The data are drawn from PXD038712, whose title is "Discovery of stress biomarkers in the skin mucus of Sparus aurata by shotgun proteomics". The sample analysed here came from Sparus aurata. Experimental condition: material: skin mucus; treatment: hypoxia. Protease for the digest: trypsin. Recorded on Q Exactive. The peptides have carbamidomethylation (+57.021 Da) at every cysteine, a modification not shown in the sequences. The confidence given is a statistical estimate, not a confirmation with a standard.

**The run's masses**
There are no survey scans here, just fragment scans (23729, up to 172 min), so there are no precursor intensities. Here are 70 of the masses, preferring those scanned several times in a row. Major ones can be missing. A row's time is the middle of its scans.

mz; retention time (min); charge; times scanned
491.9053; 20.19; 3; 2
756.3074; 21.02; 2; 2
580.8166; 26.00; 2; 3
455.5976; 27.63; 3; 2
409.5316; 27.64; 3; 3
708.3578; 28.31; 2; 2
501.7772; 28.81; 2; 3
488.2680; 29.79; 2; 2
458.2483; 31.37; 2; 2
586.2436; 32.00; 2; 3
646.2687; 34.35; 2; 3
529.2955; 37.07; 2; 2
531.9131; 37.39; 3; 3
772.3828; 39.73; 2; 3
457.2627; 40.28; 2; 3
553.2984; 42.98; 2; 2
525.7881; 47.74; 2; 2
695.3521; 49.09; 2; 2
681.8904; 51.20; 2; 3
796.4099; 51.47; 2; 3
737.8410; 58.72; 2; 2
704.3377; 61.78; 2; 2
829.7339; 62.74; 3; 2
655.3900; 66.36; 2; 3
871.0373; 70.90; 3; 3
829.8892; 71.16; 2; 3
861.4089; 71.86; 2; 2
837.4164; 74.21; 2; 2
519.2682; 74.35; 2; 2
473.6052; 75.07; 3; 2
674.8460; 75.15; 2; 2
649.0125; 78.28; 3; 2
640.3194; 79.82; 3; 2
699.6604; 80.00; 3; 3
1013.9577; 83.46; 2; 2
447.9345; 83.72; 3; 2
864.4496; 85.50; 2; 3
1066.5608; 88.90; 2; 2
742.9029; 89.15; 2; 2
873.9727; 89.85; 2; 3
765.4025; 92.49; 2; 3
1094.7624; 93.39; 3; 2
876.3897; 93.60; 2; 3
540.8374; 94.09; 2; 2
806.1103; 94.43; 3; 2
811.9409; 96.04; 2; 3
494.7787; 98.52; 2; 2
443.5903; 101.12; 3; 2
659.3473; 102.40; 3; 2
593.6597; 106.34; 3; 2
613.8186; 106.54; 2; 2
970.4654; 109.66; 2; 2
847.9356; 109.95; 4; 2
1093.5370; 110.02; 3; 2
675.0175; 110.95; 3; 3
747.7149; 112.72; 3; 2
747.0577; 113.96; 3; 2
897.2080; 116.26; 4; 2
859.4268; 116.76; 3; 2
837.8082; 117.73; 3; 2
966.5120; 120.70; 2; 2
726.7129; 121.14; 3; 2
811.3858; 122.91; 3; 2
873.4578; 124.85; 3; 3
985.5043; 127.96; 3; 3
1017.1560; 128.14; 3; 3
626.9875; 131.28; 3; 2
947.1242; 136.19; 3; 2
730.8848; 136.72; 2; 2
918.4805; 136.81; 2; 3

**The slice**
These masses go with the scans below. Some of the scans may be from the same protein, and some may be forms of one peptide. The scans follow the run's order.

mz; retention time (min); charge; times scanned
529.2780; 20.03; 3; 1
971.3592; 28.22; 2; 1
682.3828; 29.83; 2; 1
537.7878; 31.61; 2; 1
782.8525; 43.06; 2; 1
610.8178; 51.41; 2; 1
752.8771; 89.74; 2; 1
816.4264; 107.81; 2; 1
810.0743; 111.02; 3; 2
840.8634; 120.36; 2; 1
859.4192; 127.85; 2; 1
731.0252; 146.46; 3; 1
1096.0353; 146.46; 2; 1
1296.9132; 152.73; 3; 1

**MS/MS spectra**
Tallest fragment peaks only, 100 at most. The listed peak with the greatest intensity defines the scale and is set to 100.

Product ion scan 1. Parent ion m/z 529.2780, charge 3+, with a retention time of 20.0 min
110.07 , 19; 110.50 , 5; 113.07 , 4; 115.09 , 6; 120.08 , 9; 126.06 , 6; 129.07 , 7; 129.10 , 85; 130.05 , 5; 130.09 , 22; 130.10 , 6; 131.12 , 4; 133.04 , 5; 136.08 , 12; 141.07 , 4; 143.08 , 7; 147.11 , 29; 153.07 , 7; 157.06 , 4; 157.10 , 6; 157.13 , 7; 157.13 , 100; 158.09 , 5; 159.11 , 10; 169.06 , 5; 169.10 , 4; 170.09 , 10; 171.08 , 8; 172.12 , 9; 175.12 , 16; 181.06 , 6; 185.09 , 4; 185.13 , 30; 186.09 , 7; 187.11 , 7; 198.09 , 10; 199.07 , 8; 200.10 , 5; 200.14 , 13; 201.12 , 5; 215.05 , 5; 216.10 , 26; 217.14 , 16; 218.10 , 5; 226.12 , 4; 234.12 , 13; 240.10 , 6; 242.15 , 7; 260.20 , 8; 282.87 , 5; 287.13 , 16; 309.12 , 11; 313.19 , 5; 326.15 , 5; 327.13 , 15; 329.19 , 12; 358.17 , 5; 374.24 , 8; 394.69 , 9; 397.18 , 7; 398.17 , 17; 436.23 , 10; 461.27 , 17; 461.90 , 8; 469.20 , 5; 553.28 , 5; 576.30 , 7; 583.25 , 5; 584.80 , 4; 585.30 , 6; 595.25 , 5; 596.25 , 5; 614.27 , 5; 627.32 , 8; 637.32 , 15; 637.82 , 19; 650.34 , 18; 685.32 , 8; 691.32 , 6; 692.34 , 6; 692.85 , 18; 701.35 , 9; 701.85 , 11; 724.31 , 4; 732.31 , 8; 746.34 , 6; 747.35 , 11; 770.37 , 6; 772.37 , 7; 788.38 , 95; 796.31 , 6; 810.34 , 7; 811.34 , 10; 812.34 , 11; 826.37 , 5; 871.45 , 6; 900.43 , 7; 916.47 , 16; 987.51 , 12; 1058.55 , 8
Peak labels:
y1-H2O 129.10
y1-NH3 130.09
y1 147.11
a2 157.13
b2 185.13
y2 260.20
internal-SQA 287.13
b3 313.19
internal-SQAA 358.17
y3 374.24
y7++ 394.69
y4 461.27
y5 576.30
y11-H2O++ 584.80
y12++ 637.32
y12++ M+1 637.82
y6 691.32
y13-H2O++ 692.34
y13++ 701.35
y13++ M+1 701.85
y7-H2O 770.37
y7 788.38
y8 916.47
y9 987.51
y10 1058.55
Peptide candidates: {"ALQSQAAKPDDSNLK": "high"}
Source protein: Hook microtubule-tethering protein 1 (HOOK1, A0A671VY13)

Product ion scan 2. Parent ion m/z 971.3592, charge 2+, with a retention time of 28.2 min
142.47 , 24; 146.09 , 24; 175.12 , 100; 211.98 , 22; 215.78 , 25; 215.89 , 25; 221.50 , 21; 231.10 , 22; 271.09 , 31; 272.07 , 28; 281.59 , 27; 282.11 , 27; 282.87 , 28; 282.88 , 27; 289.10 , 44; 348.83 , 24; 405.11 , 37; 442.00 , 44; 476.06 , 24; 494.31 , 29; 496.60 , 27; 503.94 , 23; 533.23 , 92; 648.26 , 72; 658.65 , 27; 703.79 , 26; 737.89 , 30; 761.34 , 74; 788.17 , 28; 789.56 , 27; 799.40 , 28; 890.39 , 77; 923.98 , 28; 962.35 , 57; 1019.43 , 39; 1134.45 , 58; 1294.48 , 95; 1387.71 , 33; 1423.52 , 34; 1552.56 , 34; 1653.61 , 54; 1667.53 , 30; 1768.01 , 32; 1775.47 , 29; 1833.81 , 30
Peak labels:
y1 175.12
internal-TE 231.10
b2-H2O 271.09
b2-NH3 272.07
b2 289.10
internal-ECD 405.11
y4 533.23
y5 648.26
y6 761.34
y7 890.39
precursor-H2O++ 962.35
y8 1019.43
y9 1134.45
y10 1294.48
y11 1423.52
y12 1552.56
y13 1653.61
Peptide candidates: {"QCTEECDEELDNEDR": "high"}
Source protein: 14-3-3 domain-containing protein (ywhaz, A0A671TNW1)

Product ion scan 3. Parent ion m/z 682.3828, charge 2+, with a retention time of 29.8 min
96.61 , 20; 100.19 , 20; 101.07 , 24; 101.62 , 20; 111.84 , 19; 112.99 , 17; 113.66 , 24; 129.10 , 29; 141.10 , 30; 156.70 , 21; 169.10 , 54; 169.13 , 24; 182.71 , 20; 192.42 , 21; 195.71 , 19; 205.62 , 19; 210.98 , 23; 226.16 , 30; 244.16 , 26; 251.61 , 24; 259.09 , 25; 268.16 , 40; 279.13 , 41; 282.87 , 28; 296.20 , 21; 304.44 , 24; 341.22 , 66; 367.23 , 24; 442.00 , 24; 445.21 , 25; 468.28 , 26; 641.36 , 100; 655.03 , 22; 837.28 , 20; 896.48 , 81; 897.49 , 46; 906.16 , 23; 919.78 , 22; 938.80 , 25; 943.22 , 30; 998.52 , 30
Peak labels:
b4 468.28
y7 896.48
Peptide candidates: {"KEPLETLKSYR": "low"}
Source protein: Mitochondrial amidoxime reducing component 1 (marc1, A0A671WUN7), if the peptide is right

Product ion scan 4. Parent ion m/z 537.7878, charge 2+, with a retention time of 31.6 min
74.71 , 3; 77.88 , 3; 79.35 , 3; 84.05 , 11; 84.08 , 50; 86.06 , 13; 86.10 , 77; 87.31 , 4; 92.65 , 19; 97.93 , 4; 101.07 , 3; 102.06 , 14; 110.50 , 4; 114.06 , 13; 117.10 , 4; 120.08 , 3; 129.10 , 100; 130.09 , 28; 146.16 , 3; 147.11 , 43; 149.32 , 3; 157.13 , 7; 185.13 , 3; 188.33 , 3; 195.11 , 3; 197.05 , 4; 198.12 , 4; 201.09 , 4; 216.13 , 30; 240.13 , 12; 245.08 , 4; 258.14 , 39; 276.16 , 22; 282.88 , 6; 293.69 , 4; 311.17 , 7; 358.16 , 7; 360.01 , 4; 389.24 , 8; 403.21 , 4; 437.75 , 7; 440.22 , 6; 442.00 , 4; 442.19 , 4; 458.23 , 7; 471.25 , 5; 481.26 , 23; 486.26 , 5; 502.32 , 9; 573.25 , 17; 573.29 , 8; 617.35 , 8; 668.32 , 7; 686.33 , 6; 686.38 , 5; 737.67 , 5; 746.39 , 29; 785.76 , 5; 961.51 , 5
Peak labels:
E-H2O immonium 84.05
K-NH3 immonium 84.08
a1 86.06
L/I immonium 86.10
E immonium 102.06
b1 114.06
y1-H2O 129.10
y1-NH3 130.09
y1 147.11
internal-SK-H2O 198.12
b2 201.09
internal-SK 216.13
internal-ED 245.08
y2-H2O 258.14
y2 276.16
b3-H2O 311.17
internal-EDL 358.16
y3 389.24
y7++ 437.75
b4-H2O 440.22
b4 458.23
internal-EDLI 471.25
y8++ 481.26
internal-KEDL 486.26
y4 502.32
b5 573.25
y5 617.35
b6-H2O 668.32
b6 686.33
y6 746.39
y8 961.51
Peptide candidates: {"(ac)-ASKEDLIEK": "high"}
Source protein: 14-3-3 domain-containing protein (ywhaz, A0A671TNW1)

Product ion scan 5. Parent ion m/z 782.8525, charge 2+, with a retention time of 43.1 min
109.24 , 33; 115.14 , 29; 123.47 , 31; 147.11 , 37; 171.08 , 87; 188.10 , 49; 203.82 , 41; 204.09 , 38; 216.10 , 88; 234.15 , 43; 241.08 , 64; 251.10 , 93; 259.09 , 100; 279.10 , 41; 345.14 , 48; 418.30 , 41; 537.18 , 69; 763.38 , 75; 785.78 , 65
Peak labels: no assignments
Peptide candidates: no confident match

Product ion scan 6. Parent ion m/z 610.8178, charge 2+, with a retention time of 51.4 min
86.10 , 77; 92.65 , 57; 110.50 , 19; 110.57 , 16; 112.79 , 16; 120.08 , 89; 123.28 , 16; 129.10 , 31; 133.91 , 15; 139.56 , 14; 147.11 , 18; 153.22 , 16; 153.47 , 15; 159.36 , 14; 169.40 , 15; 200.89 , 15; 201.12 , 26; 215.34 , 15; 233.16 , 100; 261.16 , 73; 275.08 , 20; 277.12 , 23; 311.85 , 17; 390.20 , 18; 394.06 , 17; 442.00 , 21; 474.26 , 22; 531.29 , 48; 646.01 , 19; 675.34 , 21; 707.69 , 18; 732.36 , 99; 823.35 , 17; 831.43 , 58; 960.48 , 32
Peak labels:
L/I immonium 86.10
F immonium 120.08
a2 233.16
b2 261.16
internal-FE 277.12
b3 390.20
y5 531.29
y7 675.34
y8 732.36
y9 831.43
y10 960.48
Peptide candidates: {"LFEVGGSPASTR": "fairly high"}
Source protein: Serine/threonine-protein phosphatase (PPP3CA, A0A671YYW0)

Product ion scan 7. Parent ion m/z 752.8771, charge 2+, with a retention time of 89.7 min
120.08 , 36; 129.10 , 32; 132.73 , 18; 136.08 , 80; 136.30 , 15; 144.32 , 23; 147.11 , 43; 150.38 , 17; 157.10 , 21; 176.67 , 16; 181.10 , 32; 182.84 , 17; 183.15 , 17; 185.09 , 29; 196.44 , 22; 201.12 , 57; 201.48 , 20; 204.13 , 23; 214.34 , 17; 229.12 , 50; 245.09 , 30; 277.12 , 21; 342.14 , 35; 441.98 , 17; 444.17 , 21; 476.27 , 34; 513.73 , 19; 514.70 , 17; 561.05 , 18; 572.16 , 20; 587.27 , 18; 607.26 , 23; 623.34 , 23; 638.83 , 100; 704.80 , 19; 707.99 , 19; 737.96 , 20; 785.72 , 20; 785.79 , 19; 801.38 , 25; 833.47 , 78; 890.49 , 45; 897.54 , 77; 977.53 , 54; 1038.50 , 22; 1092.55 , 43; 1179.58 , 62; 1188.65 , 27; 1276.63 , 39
Peak labels:
F immonium 120.08
y1-H2O 129.10
y1 147.11
internal-PS-CO 157.10
internal-PS 185.09
a2 201.12
b2 229.12
internal-PSDSG 444.17
y4 476.27
y5 623.34
y12++ 638.83
y7 833.47
y8 890.49
y9 977.53
y10 1092.55
y11 1179.58
y12 1276.63
Peptide candidates: {"VEPSDSGPLFSELK": "high"}
Source protein: non-specific serine/threonine protein kinase (VRK1, A0A671XG79)

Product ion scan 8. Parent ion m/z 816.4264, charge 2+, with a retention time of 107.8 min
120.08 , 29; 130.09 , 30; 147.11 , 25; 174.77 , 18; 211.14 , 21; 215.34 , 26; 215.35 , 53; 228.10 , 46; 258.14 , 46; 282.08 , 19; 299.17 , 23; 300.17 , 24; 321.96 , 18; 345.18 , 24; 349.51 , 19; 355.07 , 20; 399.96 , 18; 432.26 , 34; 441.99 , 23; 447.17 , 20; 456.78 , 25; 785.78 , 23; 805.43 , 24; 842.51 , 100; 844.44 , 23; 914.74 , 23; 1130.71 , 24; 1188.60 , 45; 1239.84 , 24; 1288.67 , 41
Peak labels:
y1-NH3 130.09
y1 147.11
b3-H2O 228.10
b4 345.18
y3 432.26
y7 842.51
y10 1188.60
Peptide candidates: {"ASSVVCADPSLLWVK": "fairly high"}
Source protein: C-C motif chemokine (LOC115573652, A0A671X5H0)

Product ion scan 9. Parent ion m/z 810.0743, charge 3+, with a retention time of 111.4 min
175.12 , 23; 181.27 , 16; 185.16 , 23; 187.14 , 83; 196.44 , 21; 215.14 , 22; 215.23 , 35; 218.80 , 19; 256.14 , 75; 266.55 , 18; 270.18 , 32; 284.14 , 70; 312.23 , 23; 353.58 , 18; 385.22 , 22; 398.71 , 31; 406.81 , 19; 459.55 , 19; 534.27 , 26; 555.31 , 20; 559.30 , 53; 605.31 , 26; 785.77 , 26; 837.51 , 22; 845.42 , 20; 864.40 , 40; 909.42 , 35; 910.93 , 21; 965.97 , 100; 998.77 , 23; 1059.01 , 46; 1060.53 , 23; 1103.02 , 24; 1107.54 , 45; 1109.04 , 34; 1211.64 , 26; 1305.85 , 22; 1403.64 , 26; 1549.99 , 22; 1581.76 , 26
Peak labels:
a2 187.14
b2 215.14
y3-H2O 385.22
y4 534.27
y5 605.31
y7 864.40
y15++ 909.42
y16++ 965.97
y17++ 1059.01
y18++ 1107.54
Peptide candidates: {"TIPWLENRLPENTMQAMQQK": "fairly high"}
Source protein: Actinin, alpha 1 (ACTN1, A0A671YEA6)

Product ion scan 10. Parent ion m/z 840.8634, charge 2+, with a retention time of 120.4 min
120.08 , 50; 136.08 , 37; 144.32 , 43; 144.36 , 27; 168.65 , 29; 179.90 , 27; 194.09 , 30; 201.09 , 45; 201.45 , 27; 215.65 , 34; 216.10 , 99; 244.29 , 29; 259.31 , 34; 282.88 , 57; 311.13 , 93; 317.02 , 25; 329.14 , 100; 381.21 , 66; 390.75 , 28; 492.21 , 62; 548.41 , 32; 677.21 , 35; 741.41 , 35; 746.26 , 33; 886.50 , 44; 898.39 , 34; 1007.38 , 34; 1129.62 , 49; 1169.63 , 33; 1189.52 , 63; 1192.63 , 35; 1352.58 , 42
Peak labels:
F immonium 120.08
Y immonium 136.08
b2 201.09
internal-SQ 216.10
b3-H2O 311.13
b3 329.14
y3 381.21
b4 492.21
y7 898.39
y9 1189.52
y10 1352.58
Peptide candidates: {"(ac)-ASQYYQEMQESFK": "fairly high"}
Source protein: THO complex subunit 3 (THOC3, A0A671UE84)

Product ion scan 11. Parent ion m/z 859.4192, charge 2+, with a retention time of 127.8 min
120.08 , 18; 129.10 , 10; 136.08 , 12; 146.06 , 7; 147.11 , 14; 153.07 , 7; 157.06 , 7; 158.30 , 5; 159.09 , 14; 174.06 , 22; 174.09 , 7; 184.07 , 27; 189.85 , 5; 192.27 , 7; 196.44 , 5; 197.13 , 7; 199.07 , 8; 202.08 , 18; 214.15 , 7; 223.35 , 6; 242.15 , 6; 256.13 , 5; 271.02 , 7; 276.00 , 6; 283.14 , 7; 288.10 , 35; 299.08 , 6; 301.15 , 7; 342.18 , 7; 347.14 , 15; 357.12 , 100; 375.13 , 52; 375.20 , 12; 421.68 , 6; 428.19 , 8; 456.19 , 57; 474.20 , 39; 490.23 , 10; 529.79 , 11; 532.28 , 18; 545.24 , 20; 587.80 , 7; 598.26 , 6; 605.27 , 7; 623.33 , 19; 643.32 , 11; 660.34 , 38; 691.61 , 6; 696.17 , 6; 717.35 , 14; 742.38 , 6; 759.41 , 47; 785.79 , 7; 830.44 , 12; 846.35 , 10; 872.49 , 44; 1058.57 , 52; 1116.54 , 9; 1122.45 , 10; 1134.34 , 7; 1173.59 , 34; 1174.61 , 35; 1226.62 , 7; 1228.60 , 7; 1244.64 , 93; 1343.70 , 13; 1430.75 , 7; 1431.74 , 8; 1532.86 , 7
Peak labels:
y1-H2O 129.10
a1 146.06
y1 147.11
W immonium 159.09
b1 174.06
internal-NS-CO 174.09
internal-NS-H2O 184.07
internal-NS 202.08
internal-NSV-H2O 283.14
b2 288.10
internal-NSV 301.15
a3 347.14
b3-H2O 357.12
b3 375.13
b4-H2O 456.19
b4 474.20
y8++ 529.79
y4 532.28
b5 545.24
y5-NH3 643.32
y5 660.34
y6-NH3 742.38
y6 759.41
b7 846.35
y7 872.49
y8 1058.57
y9 1173.59
y10-H2O 1226.62
y10 1244.64
y11 1343.70
y12 1430.75
Peptide candidates: {"(ac)-MNSVADWLVQNRDK": "high"}
Source protein: Rapunzel 5 (rpz5, A0A671W2N1)

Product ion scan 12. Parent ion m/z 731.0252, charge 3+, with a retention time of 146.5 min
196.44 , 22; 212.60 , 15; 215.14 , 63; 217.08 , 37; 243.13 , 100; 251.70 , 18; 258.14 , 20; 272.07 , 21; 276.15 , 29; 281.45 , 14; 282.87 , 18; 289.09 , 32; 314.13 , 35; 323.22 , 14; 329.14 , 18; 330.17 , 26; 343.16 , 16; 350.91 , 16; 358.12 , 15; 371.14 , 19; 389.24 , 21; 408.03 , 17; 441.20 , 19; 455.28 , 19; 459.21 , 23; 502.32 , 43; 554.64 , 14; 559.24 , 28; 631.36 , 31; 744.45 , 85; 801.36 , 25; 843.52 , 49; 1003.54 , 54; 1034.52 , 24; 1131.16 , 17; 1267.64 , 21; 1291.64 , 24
Peak labels:
a2 215.14
internal-ES 217.08
b2 243.13
y2-H2O 258.14
y2 276.15
internal-CQ 289.09
internal-NDV 329.14
b3 330.17
internal-LND 343.16
y3 389.24
b4-H2O 441.20
internal-VLEL 455.28
b4 459.21
y4 502.32
y5 631.36
y6 744.45
b7 801.36
y7 843.52
y8 1003.54
y10 1291.64
Peptide candidates: {"IESELNDVCQCVLELLEK": "high"}
Source protein: 14-3-3 domain-containing protein (ywhaz, A0A671TNW1)

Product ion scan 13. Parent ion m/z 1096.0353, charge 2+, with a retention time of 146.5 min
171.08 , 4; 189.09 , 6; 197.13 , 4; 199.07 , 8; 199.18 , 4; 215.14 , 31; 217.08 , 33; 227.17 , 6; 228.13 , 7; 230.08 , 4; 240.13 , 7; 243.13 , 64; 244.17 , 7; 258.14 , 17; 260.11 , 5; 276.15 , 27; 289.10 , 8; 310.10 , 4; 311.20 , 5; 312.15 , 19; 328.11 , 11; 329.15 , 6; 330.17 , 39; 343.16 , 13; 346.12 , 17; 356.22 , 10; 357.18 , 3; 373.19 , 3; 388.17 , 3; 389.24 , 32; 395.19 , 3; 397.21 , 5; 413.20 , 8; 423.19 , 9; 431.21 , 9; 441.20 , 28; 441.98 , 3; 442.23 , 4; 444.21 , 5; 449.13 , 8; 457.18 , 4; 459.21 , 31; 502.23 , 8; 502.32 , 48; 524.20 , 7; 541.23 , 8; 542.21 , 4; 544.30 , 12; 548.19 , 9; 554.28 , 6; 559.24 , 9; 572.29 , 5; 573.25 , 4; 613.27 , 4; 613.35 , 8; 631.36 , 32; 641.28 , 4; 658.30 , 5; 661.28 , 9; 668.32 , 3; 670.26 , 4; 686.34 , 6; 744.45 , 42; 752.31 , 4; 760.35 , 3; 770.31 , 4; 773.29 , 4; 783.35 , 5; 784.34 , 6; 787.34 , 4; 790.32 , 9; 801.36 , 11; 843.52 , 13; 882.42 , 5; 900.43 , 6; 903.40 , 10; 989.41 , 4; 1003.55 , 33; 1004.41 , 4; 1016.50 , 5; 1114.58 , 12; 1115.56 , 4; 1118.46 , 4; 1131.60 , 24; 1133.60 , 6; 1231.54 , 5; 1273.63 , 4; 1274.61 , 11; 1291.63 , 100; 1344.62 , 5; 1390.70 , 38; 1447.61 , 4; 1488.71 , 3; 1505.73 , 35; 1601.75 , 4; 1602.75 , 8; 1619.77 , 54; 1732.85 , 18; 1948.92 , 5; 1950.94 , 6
The same neutral mass as scan 12, in a different charge state and at about the same time. The peaks in common include scan 12's y2, y3, y4, y5, y6, y7, y8 and y10.
Peak labels:
internal-ES-CO 189.09
internal-ES-H2O 199.07
internal-LL-CO 199.18
a2 215.14
internal-ES 217.08
internal-LL 227.17
internal-LN 228.13
internal-ND 230.08
b2 243.13
y2-H2O 258.14
internal-VC 260.11
y2 276.15
internal-CQ 289.10
b3-H2O 312.15
internal-ESE-H2O 328.11
internal-NDV 329.15
b3 330.17
internal-LND 343.16
internal-ESE 346.12
internal-LEL 356.22
internal-ELN 357.18
internal-CVL 373.19
internal-VCQ 388.17
y3 389.24
a4 431.21
b4-H2O 441.20
internal-LNDV 442.23
internal-SELN 444.21
internal-CQC 449.13
b4 459.21
internal-CVLE 502.23
y4 502.32
a5 544.30
internal-VCQC 548.19
b5-H2O 554.28
b5 572.29
y5-H2O 613.35
y5 631.36
b6-H2O 668.32
b6 686.34
y6 744.45
b7-H2O 783.35
b7-NH3 784.34
b7 801.36
y7 843.52
b8-H2O 882.42
b8 900.43
y8 1003.55
y9-NH3 1114.58
y9 1131.60
y10-H2O 1273.63
y10-NH3 1274.61
y10 1291.63
y11 1390.70
b12 1447.61
y12-NH3 1488.71
y12 1505.73
y13-NH3 1602.75
y13 1619.77
y14 1732.85
y16 1948.92
Peptide candidates: {"IESELNDVCQCVLELLEK": "high"}
Source protein: 14-3-3 domain-containing protein (ywhaz, A0A671TNW1)

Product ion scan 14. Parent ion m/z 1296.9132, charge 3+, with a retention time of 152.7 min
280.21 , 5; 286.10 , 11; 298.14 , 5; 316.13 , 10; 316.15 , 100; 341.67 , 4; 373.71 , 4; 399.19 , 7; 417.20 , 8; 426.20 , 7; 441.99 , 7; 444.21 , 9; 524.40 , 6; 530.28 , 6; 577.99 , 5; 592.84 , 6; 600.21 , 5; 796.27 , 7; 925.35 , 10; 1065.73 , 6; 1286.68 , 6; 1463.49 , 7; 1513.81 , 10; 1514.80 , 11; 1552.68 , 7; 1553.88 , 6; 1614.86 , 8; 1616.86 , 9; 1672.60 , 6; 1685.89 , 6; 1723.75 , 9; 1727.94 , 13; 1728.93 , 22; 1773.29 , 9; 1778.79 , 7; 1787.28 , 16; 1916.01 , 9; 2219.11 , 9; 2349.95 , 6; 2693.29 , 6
Peak labels:
b3-H2O 286.10
y3-H2O 298.14
y3 316.15
b4-H2O 399.19
b4 417.20
y4-H2O 426.20
y4 444.21
b5 530.28
y8 925.35
b11 1286.68
b13 1513.81
b14 1614.86
y15 1672.60
b15 1727.94
b15 M+1 1728.93
b31-NH3++ 1778.79
b31++ 1787.28
Peptide candidates: {"DSTLIMQLLRDNLTLWTSDSCQADGEDSEQQPAE, carrying a sodium ion in place of a proton (+21.982 Da) at an undetermined site": "low"}
Source protein: 14-3-3 domain-containing protein (ywhaz, A0A671TNW1), if the peptide is right

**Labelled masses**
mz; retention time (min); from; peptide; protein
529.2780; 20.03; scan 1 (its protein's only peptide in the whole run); ALQSQAAKPDDSNLK; HOOK1 (rests on one peptide)
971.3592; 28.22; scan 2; QCTEECDEELDNEDR; ywhaz
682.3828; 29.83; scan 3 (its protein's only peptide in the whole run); KEPLETLKSYR (uncertain); marc1, if the peptide is right (rests on one peptide)
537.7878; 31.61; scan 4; (ac)-ASKEDLIEK; ywhaz
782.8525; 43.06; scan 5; not assigned; -
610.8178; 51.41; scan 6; LFEVGGSPASTR; PPP3CA
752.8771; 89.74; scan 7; VEPSDSGPLFSELK; VRK1
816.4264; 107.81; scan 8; ASSVVCADPSLLWVK; C-C motif chemokine (A0A671X5H0)
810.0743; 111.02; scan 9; TIPWLENRLPENTMQAMQQK; ACTN1
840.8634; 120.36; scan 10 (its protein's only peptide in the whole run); (ac)-ASQYYQEMQESFK; THOC3 (rests on one peptide)
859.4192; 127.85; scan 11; (ac)-MNSVADWLVQNRDK; rpz5
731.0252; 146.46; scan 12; IESELNDVCQCVLELLEK; ywhaz
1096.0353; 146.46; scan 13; IESELNDVCQCVLELLEK; ywhaz
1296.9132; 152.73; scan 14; DSTLIMQLLRDNLTLWTSDSCQADGEDSEQQPAE + a sodium ion in place of a proton (+21.982 Da) (site open) (only a guess); ywhaz, if the peptide is right

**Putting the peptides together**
- Scans 2, 4, 12 and 13: 3 peptides of 14-3-3 domain-containing protein (ywhaz, A0A671TNW1). These scans cover residues 2-10, 29-43 and 87-104 of its 247 residues. Scan 14 may belong here too.